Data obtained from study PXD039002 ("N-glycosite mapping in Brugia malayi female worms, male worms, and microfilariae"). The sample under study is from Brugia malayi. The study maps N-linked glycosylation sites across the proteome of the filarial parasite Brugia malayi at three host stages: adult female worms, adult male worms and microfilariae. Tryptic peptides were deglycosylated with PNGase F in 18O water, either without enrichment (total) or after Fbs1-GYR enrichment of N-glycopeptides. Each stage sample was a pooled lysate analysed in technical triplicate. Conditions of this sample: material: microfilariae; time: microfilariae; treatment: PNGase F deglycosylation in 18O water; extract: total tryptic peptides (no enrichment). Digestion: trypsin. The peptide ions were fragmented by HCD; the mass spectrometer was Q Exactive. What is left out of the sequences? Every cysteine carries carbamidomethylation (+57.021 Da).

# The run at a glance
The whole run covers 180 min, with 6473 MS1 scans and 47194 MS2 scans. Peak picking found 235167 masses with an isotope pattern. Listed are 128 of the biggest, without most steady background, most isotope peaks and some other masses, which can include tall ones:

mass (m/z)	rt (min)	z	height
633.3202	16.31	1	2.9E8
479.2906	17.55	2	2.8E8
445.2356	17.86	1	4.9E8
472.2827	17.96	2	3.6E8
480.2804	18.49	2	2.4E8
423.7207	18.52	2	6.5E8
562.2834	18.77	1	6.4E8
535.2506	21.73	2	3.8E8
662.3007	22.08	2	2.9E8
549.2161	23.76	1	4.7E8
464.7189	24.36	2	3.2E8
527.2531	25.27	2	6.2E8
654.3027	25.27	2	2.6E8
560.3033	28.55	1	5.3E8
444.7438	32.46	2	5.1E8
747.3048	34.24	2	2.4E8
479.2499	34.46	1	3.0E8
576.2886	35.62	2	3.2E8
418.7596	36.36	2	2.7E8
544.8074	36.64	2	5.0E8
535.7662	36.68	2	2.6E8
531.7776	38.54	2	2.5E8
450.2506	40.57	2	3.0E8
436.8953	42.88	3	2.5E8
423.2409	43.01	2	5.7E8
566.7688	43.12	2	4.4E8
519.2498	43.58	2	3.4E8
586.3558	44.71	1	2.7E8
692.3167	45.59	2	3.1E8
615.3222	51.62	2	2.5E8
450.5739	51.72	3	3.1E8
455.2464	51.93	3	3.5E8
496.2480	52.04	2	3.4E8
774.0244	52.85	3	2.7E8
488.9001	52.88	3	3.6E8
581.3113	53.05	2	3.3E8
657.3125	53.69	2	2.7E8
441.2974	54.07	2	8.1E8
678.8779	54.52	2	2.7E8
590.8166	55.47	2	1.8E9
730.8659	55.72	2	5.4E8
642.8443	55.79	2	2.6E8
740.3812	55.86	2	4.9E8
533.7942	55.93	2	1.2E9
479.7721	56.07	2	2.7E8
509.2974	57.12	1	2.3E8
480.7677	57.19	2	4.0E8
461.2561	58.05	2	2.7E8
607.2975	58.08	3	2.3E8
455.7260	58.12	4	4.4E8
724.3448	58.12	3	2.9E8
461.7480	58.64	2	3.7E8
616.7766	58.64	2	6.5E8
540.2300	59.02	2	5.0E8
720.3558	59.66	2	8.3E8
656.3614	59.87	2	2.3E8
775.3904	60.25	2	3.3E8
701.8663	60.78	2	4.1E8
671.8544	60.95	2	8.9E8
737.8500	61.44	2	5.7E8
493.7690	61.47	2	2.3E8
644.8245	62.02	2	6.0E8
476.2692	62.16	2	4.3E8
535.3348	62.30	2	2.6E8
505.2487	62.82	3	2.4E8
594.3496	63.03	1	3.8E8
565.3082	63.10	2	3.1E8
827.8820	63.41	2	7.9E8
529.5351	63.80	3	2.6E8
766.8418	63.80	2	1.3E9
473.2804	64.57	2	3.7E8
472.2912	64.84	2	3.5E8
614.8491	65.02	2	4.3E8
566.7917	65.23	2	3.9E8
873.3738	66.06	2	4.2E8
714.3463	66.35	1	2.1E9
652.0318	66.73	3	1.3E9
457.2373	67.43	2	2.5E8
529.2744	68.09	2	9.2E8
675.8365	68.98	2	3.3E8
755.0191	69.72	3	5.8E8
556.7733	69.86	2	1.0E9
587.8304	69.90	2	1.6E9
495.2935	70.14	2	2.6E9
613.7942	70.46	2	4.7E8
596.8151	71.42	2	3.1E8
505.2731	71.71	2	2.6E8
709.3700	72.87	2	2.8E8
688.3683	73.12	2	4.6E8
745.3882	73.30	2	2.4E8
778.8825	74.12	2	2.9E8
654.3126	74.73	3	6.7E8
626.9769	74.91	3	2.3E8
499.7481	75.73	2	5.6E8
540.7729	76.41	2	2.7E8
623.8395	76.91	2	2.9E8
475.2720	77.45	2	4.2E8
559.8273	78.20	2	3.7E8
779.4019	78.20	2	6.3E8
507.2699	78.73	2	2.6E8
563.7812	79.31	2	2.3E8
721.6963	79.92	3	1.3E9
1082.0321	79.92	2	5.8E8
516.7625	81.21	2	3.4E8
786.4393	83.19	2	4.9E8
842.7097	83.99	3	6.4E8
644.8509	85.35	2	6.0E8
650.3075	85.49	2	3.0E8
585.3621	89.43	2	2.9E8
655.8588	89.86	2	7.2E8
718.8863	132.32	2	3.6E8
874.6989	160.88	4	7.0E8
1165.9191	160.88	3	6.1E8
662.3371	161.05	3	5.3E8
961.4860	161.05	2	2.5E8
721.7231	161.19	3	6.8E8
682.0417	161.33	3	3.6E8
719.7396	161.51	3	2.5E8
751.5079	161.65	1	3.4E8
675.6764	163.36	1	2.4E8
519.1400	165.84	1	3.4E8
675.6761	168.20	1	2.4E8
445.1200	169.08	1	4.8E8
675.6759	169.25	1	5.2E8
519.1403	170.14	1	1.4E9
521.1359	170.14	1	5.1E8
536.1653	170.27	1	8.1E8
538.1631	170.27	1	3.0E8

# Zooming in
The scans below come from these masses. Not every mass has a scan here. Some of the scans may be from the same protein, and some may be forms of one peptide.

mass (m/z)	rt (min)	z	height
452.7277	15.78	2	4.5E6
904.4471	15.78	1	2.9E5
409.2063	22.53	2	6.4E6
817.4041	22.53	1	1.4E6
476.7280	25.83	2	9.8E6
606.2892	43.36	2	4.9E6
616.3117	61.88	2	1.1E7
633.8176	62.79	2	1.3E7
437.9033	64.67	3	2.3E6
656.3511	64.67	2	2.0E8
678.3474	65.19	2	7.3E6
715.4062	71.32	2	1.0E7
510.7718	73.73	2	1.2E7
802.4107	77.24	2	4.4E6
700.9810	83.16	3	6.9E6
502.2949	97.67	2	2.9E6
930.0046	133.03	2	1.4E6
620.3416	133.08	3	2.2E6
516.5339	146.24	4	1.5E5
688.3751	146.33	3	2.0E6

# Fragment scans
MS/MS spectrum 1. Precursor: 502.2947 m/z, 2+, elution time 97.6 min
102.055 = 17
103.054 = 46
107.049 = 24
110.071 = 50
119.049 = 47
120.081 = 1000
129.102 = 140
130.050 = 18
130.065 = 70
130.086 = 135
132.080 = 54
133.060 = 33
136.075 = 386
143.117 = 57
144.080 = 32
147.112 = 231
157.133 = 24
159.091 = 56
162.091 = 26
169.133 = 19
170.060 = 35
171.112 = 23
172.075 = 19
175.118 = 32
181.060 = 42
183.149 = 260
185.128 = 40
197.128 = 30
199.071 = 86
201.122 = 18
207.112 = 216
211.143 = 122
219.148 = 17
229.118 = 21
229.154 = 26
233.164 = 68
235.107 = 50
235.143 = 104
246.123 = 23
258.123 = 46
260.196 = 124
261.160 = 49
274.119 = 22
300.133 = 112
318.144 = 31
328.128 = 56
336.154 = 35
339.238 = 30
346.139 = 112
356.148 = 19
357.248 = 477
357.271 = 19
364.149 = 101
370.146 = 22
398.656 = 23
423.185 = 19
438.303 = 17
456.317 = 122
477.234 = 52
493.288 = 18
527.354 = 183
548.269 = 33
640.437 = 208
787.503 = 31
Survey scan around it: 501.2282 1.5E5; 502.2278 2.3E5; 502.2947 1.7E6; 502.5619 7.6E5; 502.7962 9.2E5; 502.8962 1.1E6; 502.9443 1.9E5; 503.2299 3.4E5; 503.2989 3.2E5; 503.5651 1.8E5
Plausible peptides: {"(+42.01)-SSFLAVPLK": "near certain"}
Protein: BMA-ALX-1 (Bma-alx-1, A0A0K0JIH7)
Marked peaks: 102.055 a(1) | 120.081 imm(F) | 129.102 y(1)-18 | 130.050 b(1) | 130.086 y(1)-17 | 143.117 internal-AV-28 | 147.112 y(1) | 157.133 internal-LA-28 | 169.133 internal-VP-28 | 171.112 internal-AV | 183.149 internal-PL-28 | 185.128 internal-LA | 197.128 internal-VP | 199.071 b(2)-18 | 207.112 internal-SF-28 | 211.143 internal-PL | 233.164 internal-FL-28 | 235.107 internal-SF | 260.196 y(2) | 261.160 internal-FL | 336.154 a(3) | 339.238 y(3)-18 | 346.139 b(3)-18 | 357.248 y(3) | 364.149 b(3) | 438.303 y(4)-18 | 456.317 y(4) | 477.234 b(4) | 493.288 p-18^2 | 527.354 y(5) | 548.269 b(5) | 640.437 y(6) | 787.503 y(7)

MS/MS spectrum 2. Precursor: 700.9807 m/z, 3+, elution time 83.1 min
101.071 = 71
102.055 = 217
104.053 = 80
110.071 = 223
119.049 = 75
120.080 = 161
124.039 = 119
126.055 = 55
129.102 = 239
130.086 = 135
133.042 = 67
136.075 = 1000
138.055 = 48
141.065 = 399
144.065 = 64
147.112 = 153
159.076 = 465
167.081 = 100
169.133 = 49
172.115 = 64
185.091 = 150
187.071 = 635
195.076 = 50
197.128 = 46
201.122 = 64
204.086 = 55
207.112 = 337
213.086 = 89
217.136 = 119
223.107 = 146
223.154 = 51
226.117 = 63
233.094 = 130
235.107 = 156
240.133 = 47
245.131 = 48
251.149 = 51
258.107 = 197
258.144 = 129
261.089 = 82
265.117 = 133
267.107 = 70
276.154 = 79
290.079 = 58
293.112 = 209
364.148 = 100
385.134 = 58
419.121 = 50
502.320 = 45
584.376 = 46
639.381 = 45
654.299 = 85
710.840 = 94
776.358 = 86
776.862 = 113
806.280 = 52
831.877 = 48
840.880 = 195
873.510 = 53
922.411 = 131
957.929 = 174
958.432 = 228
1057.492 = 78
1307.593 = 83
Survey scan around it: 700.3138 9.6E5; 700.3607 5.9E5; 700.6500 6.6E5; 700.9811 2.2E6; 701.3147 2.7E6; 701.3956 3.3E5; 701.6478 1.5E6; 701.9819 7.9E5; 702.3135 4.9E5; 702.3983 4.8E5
Plausible peptides: {"GEAYEMLSYCEEHLIEK": "near certain"}
Protein: BMA-IMP-2 (bma-imp-2, A0A0H5SB48)
Marked peaks: 102.055 imm(E) | 104.053 imm(M) | 110.071 imm(H) | 129.102 y(1)-18 | 130.086 y(1)-17 | 133.042 imm(C(cam)) | 136.075 imm(Y) | 147.112 y(1) | 159.076 a(2) | 187.071 b(2) | 201.122 internal-LS | 207.112 internal-AY-28 | 217.136 internal-ML-28 | 223.154 internal-HL-28 | 233.094 internal-EM-28 | 235.107 internal-AY | 245.131 internal-ML | 251.149 internal-HL | 258.107 b(3) | 258.144 y(2)-18 | 261.089 internal-EM | 265.117 internal-YE-28 | 267.107 internal-EH | 276.154 y(2) | 290.079 internal-CE | 293.112 internal-YE | 364.148 internal-EAY | 419.121 internal-CEE | 502.320 y(4) | 639.381 y(5) | 654.299 y(10)^2 | 710.840 y(11)^2 | 776.358 y(12)^2 | 776.862 y(12)^2 M+1 | 831.877 y(13)-18^2 | 840.880 y(13)^2 | 922.411 y(14)^2 | 957.929 y(15)^2 | 958.432 y(15)^2 M+1 | 1057.492 y(8) | 1307.593 y(10)

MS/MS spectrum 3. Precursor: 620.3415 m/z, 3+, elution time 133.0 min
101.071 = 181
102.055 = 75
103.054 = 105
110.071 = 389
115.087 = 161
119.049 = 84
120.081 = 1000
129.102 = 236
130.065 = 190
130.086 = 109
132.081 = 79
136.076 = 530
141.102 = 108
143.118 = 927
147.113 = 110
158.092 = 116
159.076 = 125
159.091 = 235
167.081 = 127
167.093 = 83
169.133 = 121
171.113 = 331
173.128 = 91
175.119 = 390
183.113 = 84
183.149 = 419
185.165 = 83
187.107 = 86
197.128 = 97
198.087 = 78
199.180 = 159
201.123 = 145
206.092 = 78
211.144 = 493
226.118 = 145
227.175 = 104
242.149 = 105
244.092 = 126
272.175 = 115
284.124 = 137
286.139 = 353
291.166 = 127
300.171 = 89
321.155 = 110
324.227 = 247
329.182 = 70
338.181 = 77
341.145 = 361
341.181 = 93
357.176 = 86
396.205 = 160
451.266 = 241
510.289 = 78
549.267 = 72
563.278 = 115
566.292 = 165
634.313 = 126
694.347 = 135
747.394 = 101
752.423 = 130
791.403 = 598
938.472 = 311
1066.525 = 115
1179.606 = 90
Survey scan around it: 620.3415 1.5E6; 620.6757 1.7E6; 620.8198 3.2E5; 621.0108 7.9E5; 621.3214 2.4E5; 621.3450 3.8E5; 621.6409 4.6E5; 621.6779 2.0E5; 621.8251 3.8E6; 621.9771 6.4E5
Plausible peptides: {"GIDAPLLLQFPQDIYR": "near certain"}
Protein: BMA-IMP-2 (bma-imp-2, A0A0H5SB48)
Marked peaks: 101.071 imm(Q) | 120.081 imm(F) | 136.076 imm(Y) | 143.118 a(2) | 158.092 y(1)-17 | 171.113 b(2) | 175.119 y(1) | 183.149 internal-PL-28 | 199.180 internal-LL-28 | 211.144 internal-PL | 226.118 internal-PQ | 227.175 internal-LL | 242.149 internal-LQ | 244.092 internal-QD | 284.124 internal-DAP | 286.139 b(3) | 321.155 y(2)-17 | 324.227 internal-PLL | 329.182 a(4) | 338.181 y(2) | 341.145 internal-PQD | 357.176 b(4) | 396.205 y(6)^2 | 451.266 y(3) | 549.267 y(4)-17 | 566.292 y(4) | 694.347 y(5) | 791.403 y(6) | 938.472 y(7) | 1066.525 y(8) | 1179.606 y(9)

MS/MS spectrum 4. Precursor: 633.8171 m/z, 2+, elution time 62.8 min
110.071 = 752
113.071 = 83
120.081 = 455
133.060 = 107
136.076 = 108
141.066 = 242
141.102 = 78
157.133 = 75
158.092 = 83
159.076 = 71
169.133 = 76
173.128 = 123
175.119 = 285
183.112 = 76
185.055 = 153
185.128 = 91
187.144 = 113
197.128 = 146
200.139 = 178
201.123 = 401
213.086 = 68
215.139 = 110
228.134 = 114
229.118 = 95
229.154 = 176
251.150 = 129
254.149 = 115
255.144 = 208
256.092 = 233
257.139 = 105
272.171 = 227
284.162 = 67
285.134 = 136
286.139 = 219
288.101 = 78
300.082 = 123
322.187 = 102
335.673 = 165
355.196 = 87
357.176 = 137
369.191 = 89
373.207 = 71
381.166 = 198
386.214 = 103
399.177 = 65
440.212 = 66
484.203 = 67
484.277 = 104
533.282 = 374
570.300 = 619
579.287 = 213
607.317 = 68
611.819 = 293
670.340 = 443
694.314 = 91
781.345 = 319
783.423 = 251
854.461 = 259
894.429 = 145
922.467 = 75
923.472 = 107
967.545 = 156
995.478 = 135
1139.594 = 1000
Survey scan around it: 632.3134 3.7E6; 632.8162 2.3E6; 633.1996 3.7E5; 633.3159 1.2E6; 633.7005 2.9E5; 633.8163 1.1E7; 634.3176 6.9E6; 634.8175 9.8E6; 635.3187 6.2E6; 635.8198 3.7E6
Plausible peptides: {"ASLTLSDGAFER": "very likely"}
Protein: BMA-ALX-1 (Bma-alx-1, A0A0K0JIH7)
Marked peaks: 120.081 imm(F) | 141.066 b(2)-18 | 158.092 y(1)-17 | 159.076 b(2) | 175.119 y(1) | 254.149 b(3)-18 | 355.196 b(4)-18 | 373.207 b(4) | 579.287 y(5) | 670.340 b(7)-18 | 694.314 y(6) | 781.345 y(7) | 894.429 y(8) | 995.478 y(9)

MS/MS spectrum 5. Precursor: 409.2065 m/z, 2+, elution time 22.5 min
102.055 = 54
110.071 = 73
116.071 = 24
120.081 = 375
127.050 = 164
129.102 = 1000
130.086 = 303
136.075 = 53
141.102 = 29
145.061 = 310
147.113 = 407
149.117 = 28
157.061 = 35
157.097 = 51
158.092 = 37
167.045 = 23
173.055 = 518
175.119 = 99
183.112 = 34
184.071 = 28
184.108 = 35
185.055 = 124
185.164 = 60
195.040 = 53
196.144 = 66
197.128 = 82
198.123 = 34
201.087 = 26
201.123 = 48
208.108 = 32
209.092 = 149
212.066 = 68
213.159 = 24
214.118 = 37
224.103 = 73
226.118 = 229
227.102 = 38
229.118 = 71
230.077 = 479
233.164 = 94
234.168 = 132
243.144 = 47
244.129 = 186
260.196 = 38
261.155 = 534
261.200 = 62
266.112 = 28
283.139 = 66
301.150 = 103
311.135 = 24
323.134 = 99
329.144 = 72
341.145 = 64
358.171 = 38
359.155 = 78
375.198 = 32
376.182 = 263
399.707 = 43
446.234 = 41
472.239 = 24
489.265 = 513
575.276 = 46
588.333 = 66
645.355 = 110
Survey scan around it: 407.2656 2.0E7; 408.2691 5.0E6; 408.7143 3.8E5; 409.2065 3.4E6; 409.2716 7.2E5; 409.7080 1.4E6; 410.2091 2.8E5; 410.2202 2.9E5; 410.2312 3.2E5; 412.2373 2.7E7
Plausible peptides: {"DGGVIDNK": "near certain"}
Protein: Bm2512 (bma-tppp-1, A0A0J9Y5E9)
Marked peaks: 129.102 y(1)-18 | 130.086 y(1)-17 | 145.061 a(2) | 147.113 y(1) | 157.097 internal-GV | 173.055 b(2) | 185.164 internal-VI-28 | 201.123 internal-ID-28 | 212.066 b(3)-18 | 213.159 internal-VI | 214.118 internal-GGV | 229.118 internal-ID | 230.077 b(3) | 243.144 y(2)-18 | 244.129 y(2)-17 | 261.155 y(2) | 301.150 a(4) | 311.135 b(4)-18 | 329.144 b(4) | 358.171 y(3)-18 | 359.155 y(3)-17 | 376.182 y(3) | 472.239 y(4)-17 | 489.265 y(4) | 588.333 y(5) | 645.355 y(6)

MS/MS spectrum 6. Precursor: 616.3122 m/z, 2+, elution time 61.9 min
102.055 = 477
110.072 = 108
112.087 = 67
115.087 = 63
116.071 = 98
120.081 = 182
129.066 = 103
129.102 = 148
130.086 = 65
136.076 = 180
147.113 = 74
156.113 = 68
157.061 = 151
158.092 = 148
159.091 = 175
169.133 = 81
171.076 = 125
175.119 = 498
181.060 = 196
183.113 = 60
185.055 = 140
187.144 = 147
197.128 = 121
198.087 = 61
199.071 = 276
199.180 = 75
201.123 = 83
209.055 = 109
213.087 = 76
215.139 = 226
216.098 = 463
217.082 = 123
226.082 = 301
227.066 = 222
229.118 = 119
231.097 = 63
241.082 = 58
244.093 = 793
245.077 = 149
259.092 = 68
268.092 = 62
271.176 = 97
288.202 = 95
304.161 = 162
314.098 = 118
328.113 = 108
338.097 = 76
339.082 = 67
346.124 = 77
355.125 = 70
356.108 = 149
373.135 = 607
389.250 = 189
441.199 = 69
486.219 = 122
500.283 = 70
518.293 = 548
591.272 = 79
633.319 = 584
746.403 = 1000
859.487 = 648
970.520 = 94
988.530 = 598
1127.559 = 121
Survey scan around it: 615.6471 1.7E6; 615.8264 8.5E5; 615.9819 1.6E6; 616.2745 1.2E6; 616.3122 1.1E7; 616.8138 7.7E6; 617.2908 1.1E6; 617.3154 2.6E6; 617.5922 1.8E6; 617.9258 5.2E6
Plausible peptides: {"NEEILDETLR": "near certain"}
Protein: BMA-ALX-1 (Bma-alx-1, A0A0K0JIH7)
Marked peaks: 102.055 imm(E) | 112.087 imm(R-17) | 158.092 y(1)-17 | 175.119 y(1) | 187.144 internal-TL-28 | 197.128 internal-TL-18 | 201.123 internal-LD-28 | 213.087 internal-ET-18 | 215.139 internal-TL | 216.098 a(2) | 217.082 internal-DE-28 | 226.082 b(2)-18 | 227.066 b(2)-17 | 229.118 internal-LD | 231.097 internal-ET | 241.082 internal-EE-18 | 244.093 b(2) | 245.077 internal-DE | 259.092 internal-EE | 271.176 y(2)-17 | 288.202 y(2) | 328.113 internal-DET-18 | 346.124 internal-DET | 355.125 b(3)-18 | 356.108 b(3)-17 | 373.135 b(3) | 389.250 y(3) | 486.219 b(4) | 500.283 y(4)-18 | 518.293 y(4) | 633.319 y(5) | 746.403 y(6) | 859.487 y(7) | 970.520 y(8)-18 | 988.530 y(8)

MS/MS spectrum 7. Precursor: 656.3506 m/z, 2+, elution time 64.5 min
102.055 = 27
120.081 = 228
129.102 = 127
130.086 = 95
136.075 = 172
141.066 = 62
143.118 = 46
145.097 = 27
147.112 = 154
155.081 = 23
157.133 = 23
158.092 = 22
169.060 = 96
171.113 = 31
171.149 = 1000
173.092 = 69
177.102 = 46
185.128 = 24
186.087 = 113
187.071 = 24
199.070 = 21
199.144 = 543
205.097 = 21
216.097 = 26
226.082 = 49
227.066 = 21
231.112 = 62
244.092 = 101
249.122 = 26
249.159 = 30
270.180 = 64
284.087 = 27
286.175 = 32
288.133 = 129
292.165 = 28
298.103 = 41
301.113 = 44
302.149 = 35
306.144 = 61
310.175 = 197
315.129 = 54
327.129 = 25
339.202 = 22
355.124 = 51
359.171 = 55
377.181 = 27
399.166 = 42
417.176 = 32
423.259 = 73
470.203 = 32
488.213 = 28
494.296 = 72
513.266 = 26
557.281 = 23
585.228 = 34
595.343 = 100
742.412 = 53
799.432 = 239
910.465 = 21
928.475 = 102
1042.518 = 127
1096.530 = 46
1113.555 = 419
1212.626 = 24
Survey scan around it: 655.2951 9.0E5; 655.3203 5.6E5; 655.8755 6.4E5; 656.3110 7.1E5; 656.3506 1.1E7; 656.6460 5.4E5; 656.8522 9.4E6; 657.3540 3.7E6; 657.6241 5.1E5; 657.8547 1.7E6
Plausible peptides: {"VVANEGFTALYK": "near certain"}
Protein: ADP/ATP translocase (Bm5459, A0A0I9N461)
Marked peaks: 102.055 imm(E) | 120.081 imm(F) | 129.102 y(1)-18 | 130.086 y(1)-17 | 136.075 imm(Y) | 143.118 internal-VA-28 | 145.097 internal-TA-28 | 147.112 y(1) | 155.081 internal-TA-18 | 157.133 internal-AL-28 | 158.092 internal-AN-28 | 169.060 internal-EG-18 | 171.113 internal-VA | 171.149 a(2) | 173.092 internal-TA | 177.102 internal-GF-28 | 185.128 internal-AL | 186.087 internal-AN | 187.071 internal-EG | 199.144 b(2) | 205.097 internal-GF | 216.097 internal-NE-28 | 226.082 internal-NE-18 | 231.112 internal-FT-18 | 244.092 internal-NE | 249.122 internal-FT | 270.180 b(3) | 286.175 internal-TAL | 288.133 internal-GFT-18 | 292.165 y(2)-18 | 301.113 internal-NEG | 306.144 internal-GFT | 310.175 y(2) | 315.129 internal-ANE | 377.181 internal-GFTA | 423.259 y(3) | 494.296 y(4) | 513.266 b(5) | 557.281 y(10)^2 | 595.343 y(5) | 742.412 y(6) | 799.432 y(7) | 910.465 y(8)-18 | 928.475 y(8) | 1042.518 y(9) | 1096.530 y(10)-17 | 1113.555 y(10) | 1212.626 y(11)

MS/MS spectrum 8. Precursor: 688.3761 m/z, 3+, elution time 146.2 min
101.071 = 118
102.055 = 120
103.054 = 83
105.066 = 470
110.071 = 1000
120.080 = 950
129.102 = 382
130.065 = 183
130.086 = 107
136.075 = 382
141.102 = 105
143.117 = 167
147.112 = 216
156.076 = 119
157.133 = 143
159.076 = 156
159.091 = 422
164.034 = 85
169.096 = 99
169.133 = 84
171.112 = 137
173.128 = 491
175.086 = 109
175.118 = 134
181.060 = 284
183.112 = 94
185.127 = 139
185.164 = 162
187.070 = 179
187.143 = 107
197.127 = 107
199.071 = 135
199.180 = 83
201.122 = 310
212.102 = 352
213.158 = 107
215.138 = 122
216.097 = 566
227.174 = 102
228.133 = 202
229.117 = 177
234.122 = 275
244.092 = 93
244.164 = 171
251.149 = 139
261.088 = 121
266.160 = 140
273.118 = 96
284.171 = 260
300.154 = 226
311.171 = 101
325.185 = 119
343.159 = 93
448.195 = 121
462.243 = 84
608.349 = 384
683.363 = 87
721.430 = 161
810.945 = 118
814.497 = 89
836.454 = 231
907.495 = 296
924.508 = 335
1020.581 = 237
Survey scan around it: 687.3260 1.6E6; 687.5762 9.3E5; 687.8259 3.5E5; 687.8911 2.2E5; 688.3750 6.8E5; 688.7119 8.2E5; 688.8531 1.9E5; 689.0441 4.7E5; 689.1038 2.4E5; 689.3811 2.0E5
Plausible peptides: {"SQGGIDALTSLIADLPNIHK": "near certain"}
Protein: BMA-ALX-1 (Bma-alx-1, A0A0K0JIH7)
Marked peaks: 101.071 imm(Q) | 110.071 imm(H) | 129.102 y(1)-18 | 130.086 y(1)-17 | 147.112 y(1) | 199.071 b(2)-17 | 216.097 b(2) | 228.133 internal-GGI | 266.160 y(2)-18 | 273.118 b(3) | 284.171 y(2) | 300.154 internal-IDA | 325.185 internal-LPN | 343.159 internal-GGID | 462.243 internal-PNIH | 608.349 y(5) | 721.430 y(6) | 810.945 y(15)^2 | 836.454 y(7) | 907.495 y(8) | 924.508 y(18)^2 | 1020.581 y(9)

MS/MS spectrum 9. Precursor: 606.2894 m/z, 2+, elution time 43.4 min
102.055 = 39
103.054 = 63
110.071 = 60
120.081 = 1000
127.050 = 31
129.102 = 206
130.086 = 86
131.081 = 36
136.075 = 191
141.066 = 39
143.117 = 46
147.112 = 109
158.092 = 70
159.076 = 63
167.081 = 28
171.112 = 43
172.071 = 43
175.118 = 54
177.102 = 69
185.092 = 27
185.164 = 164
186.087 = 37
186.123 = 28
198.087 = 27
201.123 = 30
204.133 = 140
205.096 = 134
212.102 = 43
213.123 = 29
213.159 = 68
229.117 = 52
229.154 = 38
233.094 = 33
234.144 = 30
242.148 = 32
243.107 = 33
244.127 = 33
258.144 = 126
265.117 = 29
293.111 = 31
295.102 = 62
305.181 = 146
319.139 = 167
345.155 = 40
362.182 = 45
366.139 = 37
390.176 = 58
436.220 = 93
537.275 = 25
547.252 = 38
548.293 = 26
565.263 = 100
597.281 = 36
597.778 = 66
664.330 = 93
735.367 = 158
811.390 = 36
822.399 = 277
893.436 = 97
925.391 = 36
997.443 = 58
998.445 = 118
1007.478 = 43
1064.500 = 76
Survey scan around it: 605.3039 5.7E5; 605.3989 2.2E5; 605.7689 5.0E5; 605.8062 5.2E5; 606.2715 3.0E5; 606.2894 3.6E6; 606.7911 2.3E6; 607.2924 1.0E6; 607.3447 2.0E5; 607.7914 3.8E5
Plausible peptides: {"FGNASAVEMTGK": "near certain"}
Protein: Bm2512 (bma-tppp-1, A0A0J9Y5E9)
Marked peaks: 102.055 imm(E) | 120.081 imm(F) | 129.102 y(1)-18 | 130.086 y(1)-17 | 131.081 internal-AS-28 | 141.066 internal-AS-18 | 143.117 internal-AV-28 | 147.112 y(1) | 158.092 internal-NA-28 | 159.076 internal-AS | 171.112 internal-AV | 172.071 internal-GN | 177.102 a(2) | 186.087 internal-NA | 186.123 y(2)-18 | 201.123 internal-VE-28 | 204.133 y(2) | 205.096 b(2) | 229.117 internal-VE | 233.094 internal-MT | 243.107 internal-GNA | 258.144 internal-SAV | 305.181 y(3) | 319.139 b(3) | 362.182 a(4) | 390.176 b(4) | 436.220 y(4) | 547.252 y(5)-18 | 565.263 y(5) | 597.281 p-18^2 | 597.778 p-17^2 | 664.330 y(6) | 735.367 y(7) | 822.399 y(8) | 893.436 y(9) | 1007.478 y(10) | 1064.500 y(11)

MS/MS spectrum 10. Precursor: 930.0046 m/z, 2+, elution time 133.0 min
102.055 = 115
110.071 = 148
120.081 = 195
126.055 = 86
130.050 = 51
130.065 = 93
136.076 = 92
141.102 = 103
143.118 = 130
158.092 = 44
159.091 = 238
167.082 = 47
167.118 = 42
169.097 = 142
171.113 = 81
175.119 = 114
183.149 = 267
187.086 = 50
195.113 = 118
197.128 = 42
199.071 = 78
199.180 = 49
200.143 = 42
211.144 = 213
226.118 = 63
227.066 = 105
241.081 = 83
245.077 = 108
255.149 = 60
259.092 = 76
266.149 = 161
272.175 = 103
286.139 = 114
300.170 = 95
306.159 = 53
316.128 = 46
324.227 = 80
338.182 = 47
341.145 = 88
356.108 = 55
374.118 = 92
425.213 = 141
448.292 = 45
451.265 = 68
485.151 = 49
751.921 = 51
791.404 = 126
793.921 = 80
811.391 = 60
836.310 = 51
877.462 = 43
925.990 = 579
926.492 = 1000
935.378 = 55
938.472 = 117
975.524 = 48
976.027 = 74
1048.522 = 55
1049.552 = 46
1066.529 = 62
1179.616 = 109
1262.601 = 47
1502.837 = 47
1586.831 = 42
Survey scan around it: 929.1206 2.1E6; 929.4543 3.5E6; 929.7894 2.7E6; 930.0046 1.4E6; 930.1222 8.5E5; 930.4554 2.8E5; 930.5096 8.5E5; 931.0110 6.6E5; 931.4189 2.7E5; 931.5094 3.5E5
Same neutral mass as scan 3, in a different charge state and at about the same time. Recurring here: that scan's b(3), y(1), y(2), y(3), y(6), y(7), y(8) and y(9).
Plausible peptides: {"GIDAPLLLQFPQDIYR": "near certain"}
Protein: BMA-IMP-2 (bma-imp-2, A0A0H5SB48)
Marked peaks: 120.081 imm(F) | 136.076 imm(Y) | 143.118 a(2) | 158.092 y(1)-17 | 171.113 b(2) | 175.119 y(1) | 286.139 b(3) | 324.227 internal-PLL | 338.182 y(2) | 341.145 internal-PQD | 451.265 y(3) | 751.921 y(12)^2 | 791.404 y(6) | 938.472 y(7) | 1048.522 y(8)-18 | 1066.529 y(8) | 1179.616 y(9) | 1502.837 y(12)

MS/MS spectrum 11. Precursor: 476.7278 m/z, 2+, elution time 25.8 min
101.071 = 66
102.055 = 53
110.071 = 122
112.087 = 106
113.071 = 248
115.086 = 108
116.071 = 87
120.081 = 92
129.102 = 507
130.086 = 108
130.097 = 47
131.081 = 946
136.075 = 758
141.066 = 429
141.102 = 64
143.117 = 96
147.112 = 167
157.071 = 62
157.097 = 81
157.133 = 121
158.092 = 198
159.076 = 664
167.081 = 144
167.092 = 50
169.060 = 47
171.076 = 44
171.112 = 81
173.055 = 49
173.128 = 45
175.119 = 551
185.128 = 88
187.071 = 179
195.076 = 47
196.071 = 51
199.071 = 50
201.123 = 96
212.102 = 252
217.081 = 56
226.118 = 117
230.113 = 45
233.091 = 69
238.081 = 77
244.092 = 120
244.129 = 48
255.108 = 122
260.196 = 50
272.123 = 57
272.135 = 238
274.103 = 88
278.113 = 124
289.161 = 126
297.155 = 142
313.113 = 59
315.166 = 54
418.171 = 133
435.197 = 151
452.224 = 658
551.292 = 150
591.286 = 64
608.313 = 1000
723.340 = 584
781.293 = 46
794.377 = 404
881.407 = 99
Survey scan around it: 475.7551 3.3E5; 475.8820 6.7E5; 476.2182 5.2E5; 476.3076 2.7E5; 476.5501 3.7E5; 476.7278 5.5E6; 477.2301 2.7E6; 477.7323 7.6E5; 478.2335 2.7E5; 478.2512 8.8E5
Plausible peptides: {"ASADGVYNR": "near certain"}
Protein: Bm2512 (bma-tppp-1, A0A0J9Y5E9)
Marked peaks: 112.087 imm(R-17) | 129.102 internal-GV-28 | 131.081 a(2) | 136.075 imm(Y) | 141.066 b(2)-18 | 157.097 internal-GV | 158.092 y(1)-17 | 159.076 b(2) | 173.055 internal-DG | 175.119 y(1) | 187.071 internal-AD | 212.102 b(3)-18 | 230.113 b(3) | 244.092 internal-ADG | 272.123 internal-DGV | 272.135 y(2)-17 | 274.103 internal-SAD | 278.113 internal-YN | 289.161 y(2) | 435.197 y(3)-17 | 452.224 y(3) | 551.292 y(4) | 591.286 y(5)-17 | 608.313 y(5) | 723.340 y(6) | 794.377 y(7) | 881.407 y(8)

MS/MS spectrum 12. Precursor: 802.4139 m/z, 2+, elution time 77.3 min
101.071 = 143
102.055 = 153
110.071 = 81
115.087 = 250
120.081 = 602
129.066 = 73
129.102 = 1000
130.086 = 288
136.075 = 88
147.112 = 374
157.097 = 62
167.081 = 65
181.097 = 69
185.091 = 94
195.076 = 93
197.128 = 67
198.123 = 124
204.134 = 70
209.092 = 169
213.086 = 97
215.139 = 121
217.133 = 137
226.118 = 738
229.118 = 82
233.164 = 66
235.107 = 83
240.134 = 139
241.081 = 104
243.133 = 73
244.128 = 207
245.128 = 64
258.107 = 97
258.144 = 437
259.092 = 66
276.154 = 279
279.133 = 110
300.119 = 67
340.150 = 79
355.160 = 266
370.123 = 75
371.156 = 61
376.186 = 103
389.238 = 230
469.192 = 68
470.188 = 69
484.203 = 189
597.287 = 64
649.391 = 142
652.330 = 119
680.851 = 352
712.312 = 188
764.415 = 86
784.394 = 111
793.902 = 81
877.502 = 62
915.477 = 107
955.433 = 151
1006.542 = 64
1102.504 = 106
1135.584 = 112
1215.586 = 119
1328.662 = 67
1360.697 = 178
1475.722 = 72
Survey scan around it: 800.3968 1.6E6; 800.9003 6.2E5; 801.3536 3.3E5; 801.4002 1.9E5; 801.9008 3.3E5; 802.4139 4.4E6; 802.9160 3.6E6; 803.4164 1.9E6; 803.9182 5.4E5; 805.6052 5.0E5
Plausible peptides: {"KDPQEELDFIIEK": "near certain"}
Protein: Bm2512 (bma-tppp-1, A0A0J9Y5E9)
Marked peaks: 101.071 imm(Q) | 102.055 imm(E) | 120.081 imm(F) | 129.102 y(1)-18 | 130.086 y(1)-17 | 147.112 y(1) | 185.091 internal-DP-28 | 213.086 internal-DP | 215.139 internal-EL-28 | 226.118 b(2)-18 | 229.118 internal-LD | 241.081 internal-EE-18 | 243.133 internal-EL | 244.128 b(2) | 258.107 internal-QE | 258.144 y(2)-18 | 259.092 internal-EE | 276.154 y(2) | 355.160 b(6)-18^2 | 376.186 internal-LDF | 389.238 y(3) | 470.188 internal-DPQE | 484.203 internal-PQEE | 597.287 internal-PQEEL | 649.391 y(5) | 680.851 y(11)^2 | 712.312 internal-PQEELD | 764.415 y(6) | 793.902 p-17^2 | 877.502 y(7) | 955.433 b(8) | 1006.542 y(8) | 1102.504 b(9) | 1135.584 y(9) | 1215.586 b(10) | 1328.662 b(11) | 1360.697 y(11) | 1475.722 y(12)

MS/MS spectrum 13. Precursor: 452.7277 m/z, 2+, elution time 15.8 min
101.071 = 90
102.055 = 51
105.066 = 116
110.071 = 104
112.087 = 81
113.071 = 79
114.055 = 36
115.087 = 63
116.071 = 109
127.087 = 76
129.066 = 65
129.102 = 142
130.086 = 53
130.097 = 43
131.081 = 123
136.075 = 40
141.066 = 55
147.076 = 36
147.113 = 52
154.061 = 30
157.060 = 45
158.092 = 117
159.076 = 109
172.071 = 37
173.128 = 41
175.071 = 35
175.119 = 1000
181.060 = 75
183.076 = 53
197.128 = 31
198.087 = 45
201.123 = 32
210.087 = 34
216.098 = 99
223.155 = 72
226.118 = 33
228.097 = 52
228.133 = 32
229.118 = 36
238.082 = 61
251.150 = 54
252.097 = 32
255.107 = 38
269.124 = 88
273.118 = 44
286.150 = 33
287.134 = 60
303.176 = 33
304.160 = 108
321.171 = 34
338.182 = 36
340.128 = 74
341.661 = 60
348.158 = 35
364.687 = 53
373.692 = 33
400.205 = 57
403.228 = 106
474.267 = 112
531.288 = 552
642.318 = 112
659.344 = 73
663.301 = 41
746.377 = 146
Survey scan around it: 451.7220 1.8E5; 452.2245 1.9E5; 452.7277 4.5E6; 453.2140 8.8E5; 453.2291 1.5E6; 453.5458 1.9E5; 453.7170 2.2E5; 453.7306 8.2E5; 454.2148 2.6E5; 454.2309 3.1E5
Plausible peptides: {"ASSQGAVER": "near certain"}
Protein: BMA-ALX-1 (Bma-alx-1, A0A0K0JIH7)
Marked peaks: 101.071 imm(Q) | 102.055 imm(E) | 112.087 imm(R-17) | 129.066 internal-GA | 131.081 a(2) | 141.066 b(2)-18 | 147.076 internal-SS-28 | 157.060 internal-SS-18 | 158.092 y(1)-17 | 159.076 b(2) | 175.071 internal-SS | 175.119 y(1) | 198.087 internal-SQ-18 | 201.123 internal-VE-28 | 216.098 internal-SQ | 228.097 b(3)-18 | 228.133 internal-GAV | 229.118 internal-VE | 255.107 internal-SQG-18 | 273.118 internal-SQG | 286.150 y(2)-18 | 287.134 y(2)-17 | 304.160 y(2) | 321.171 y(6)-18^2 | 364.687 y(7)-18^2 | 373.692 y(7)^2 | 403.228 y(3) | 474.267 y(4) | 531.288 y(5) | 642.318 y(6)-17 | 659.344 y(6) | 746.377 y(7)

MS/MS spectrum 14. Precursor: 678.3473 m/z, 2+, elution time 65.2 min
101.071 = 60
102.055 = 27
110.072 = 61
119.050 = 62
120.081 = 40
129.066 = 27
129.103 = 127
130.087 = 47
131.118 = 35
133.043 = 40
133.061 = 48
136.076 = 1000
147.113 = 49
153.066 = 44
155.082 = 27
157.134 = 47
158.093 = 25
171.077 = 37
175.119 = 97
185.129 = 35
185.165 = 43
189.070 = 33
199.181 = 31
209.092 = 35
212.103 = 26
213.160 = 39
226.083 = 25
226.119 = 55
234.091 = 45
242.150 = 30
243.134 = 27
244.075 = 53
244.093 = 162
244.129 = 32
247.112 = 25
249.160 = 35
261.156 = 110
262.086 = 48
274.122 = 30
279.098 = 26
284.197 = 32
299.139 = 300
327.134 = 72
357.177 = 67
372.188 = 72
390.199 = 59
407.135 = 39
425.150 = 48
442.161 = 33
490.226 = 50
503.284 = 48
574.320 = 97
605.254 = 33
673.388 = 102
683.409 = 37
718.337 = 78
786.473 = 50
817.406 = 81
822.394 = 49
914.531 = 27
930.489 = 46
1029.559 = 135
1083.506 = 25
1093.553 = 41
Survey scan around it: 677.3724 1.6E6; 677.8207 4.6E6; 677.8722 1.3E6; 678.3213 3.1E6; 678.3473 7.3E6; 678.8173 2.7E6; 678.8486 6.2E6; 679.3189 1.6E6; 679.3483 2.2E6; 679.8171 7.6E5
Plausible peptides: {"YYDQLVAIENK": "near certain"}
Protein: BMA-ALX-1 (Bma-alx-1, A0A0K0JIH7)
Marked peaks: 101.071 imm(Q) | 102.055 imm(E) | 129.103 y(1)-18 | 130.087 y(1)-17 | 136.076 imm(Y) | 147.113 y(1) | 157.134 internal-AI-28 | 185.129 internal-AI | 185.165 internal-LV-28 | 213.160 internal-LV | 242.150 internal-QL | 243.134 internal-IE | 244.093 internal-DQ | 244.129 y(2)-17 | 261.156 y(2) | 279.098 internal-YD | 284.197 internal-LVA | 299.139 a(2) | 327.134 b(2) | 357.177 internal-DQL | 372.188 y(3)-18 | 390.199 y(3) | 442.161 b(3) | 503.284 y(4) | 574.320 y(5) | 673.388 y(6) | 786.473 y(7) | 914.531 y(8) | 1029.559 y(9)

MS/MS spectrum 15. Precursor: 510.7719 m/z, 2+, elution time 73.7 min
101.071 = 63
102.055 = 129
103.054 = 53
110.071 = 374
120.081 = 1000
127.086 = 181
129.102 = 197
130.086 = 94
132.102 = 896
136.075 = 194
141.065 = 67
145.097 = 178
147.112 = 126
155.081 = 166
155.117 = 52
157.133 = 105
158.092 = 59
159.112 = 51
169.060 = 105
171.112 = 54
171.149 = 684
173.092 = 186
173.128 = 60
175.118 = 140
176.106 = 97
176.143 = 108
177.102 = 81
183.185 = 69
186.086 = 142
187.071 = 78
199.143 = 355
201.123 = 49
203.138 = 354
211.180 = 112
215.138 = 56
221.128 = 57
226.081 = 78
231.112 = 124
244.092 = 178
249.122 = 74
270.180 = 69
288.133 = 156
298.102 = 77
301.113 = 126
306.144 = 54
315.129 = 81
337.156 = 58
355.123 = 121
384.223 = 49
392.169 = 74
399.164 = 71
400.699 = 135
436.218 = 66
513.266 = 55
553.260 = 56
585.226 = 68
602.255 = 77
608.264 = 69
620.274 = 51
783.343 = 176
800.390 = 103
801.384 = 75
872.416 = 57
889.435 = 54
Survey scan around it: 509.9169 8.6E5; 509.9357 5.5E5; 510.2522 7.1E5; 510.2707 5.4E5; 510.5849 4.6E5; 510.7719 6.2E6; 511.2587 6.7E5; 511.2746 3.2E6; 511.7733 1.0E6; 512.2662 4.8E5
Relative to scan 7, the neutral mass is about 291.16 Da lighter. Recurring here: that scan's b(2), b(3) and b(5). Moved by the same mass: scan 7's y(3) to 132.102 (y(1) here), y(4) to 203.138 (y(2) here).
Plausible peptides: {"VVANEGFTAL": "near certain"}
Protein: ADP/ATP translocase (Bm5459, A0A0I9N461)
Marked peaks: 102.055 imm(E) | 120.081 imm(F) | 132.102 y(1) | 145.097 internal-TA-28 | 155.081 internal-TA-18 | 158.092 internal-AN-28 | 169.060 internal-EG-18 | 171.112 internal-VA | 171.149 a(2) | 173.092 internal-TA | 186.086 internal-AN | 187.071 internal-EG | 199.143 b(2) | 203.138 y(2) | 221.128 internal-FT-28 | 226.081 internal-NE-18 | 231.112 internal-FT-18 | 244.092 internal-NE | 249.122 internal-FT | 270.180 b(3) | 288.133 internal-GFT-18 | 301.113 internal-NEG | 306.144 internal-GFT | 315.129 internal-ANE | 384.223 b(4) | 513.266 b(5) | 553.260 b(6)-17 | 800.390 b(8)-18 | 872.416 b(9)-17 | 889.435 b(9)

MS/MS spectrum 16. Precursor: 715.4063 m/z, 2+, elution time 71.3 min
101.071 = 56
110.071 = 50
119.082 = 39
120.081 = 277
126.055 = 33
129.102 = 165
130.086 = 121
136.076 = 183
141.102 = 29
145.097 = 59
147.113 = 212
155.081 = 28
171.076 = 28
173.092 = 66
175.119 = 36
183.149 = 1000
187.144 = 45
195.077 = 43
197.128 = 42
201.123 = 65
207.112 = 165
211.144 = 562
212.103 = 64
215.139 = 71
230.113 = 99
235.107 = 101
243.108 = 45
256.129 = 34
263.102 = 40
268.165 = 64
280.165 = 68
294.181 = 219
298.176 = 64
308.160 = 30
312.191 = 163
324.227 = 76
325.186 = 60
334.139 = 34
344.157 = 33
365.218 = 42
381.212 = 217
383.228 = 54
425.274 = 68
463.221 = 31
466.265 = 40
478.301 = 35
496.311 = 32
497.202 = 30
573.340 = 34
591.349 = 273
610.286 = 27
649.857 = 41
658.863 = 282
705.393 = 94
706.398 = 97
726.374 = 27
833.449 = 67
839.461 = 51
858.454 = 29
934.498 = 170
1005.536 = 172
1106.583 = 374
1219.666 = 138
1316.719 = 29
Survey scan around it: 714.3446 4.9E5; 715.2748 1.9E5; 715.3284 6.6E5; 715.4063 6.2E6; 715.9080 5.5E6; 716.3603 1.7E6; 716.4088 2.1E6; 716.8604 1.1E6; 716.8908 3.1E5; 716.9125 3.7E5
Plausible peptides: {"IPITATQNPISFK": "near certain"}
Protein: BMA-ALX-1 (Bma-alx-1, A0A0K0JIH7)
Marked peaks: 101.071 imm(Q) | 120.081 imm(F) | 129.102 y(1)-18 | 130.086 y(1)-17 | 145.097 internal-TA-28 | 147.113 y(1) | 155.081 internal-TA-18 | 173.092 internal-TA | 183.149 a(2) | 187.144 internal-IT-28 | 197.128 internal-IT-18 | 201.123 internal-IS | 207.112 internal-SF-28 | 211.144 b(2) | 212.103 internal-NP | 215.139 internal-IT | 230.113 internal-TQ | 235.107 internal-SF | 243.108 internal-QN | 280.165 internal-PIS-18 | 294.181 y(2) | 298.176 internal-PIS | 312.191 internal-PIT | 324.227 b(3) | 325.186 internal-NPI | 344.157 internal-TQN | 381.212 y(3) | 383.228 internal-PITA | 425.274 b(4) | 478.301 b(5)-18 | 496.311 b(5) | 573.340 y(5)-18 | 591.349 y(5) | 649.857 y(12)-18^2 | 658.863 y(12)^2 | 705.393 y(6) | 706.398 p-18^2 | 833.449 y(7) | 839.461 b(8) | 934.498 y(8) | 1005.536 y(9) | 1106.583 y(10) | 1219.666 y(11) | 1316.719 y(12)

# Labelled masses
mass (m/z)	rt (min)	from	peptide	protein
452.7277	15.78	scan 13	ASSQGAVER	Bma-alx-1
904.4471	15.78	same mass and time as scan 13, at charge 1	ASSQGAVER	Bma-alx-1
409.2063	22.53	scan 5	DGGVIDNK	bma-tppp-1
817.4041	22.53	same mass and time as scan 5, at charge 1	DGGVIDNK	bma-tppp-1
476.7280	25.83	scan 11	ASADGVYNR	bma-tppp-1
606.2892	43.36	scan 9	FGNASAVEMTGK	bma-tppp-1
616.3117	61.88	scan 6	NEEILDETLR	Bma-alx-1
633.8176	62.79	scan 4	ASLTLSDGAFER	Bma-alx-1
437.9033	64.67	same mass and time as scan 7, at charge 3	VVANEGFTALYK	ADP/ATP translocase (A0A0I9N461)
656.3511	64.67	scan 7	VVANEGFTALYK	ADP/ATP translocase (A0A0I9N461)
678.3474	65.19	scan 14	YYDQLVAIENK	Bma-alx-1
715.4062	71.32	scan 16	IPITATQNPISFK	Bma-alx-1
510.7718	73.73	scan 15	VVANEGFTAL	ADP/ATP translocase (A0A0I9N461)
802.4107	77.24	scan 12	KDPQEELDFIIEK	bma-tppp-1
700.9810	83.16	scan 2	GEAYEMLSYCEEHLIEK	bma-imp-2
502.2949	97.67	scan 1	(+42.01)-SSFLAVPLK	Bma-alx-1
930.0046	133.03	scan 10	GIDAPLLLQFPQDIYR	bma-imp-2
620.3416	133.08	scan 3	GIDAPLLLQFPQDIYR	bma-imp-2
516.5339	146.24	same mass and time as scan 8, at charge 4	SQGGIDALTSLIADLPNIHK	Bma-alx-1
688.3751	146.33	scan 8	SQGGIDALTSLIADLPNIHK	Bma-alx-1

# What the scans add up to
- Scans 1, 4, 6, 8, 13, 14 and 16: 7 peptides of BMA-ALX-1 (Bma-alx-1, A0A0K0JIH7). These scans cover residues 2-10, 71-94, 109-120, 429-448, 450-459 and 644-652 of its 858 residues.
- Scans 2, 3 and 10: 2 peptides of BMA-IMP-2 (bma-imp-2, A0A0H5SB48). These scans cover residues 318-333 and 427-443 of its 456 residues.
- Scans 5, 9, 11 and 12: 4 peptides of Bm2512 (bma-tppp-1, A0A0J9Y5E9). These scans cover residues 36-47, 55-62, 105-117 and 132-140 of its 194 residues.
- Scans 7 and 15: 2 peptides of ADP/ATP translocase (Bm5459, A0A0I9N461). These scans cover residues 278-289 of its 315 residues.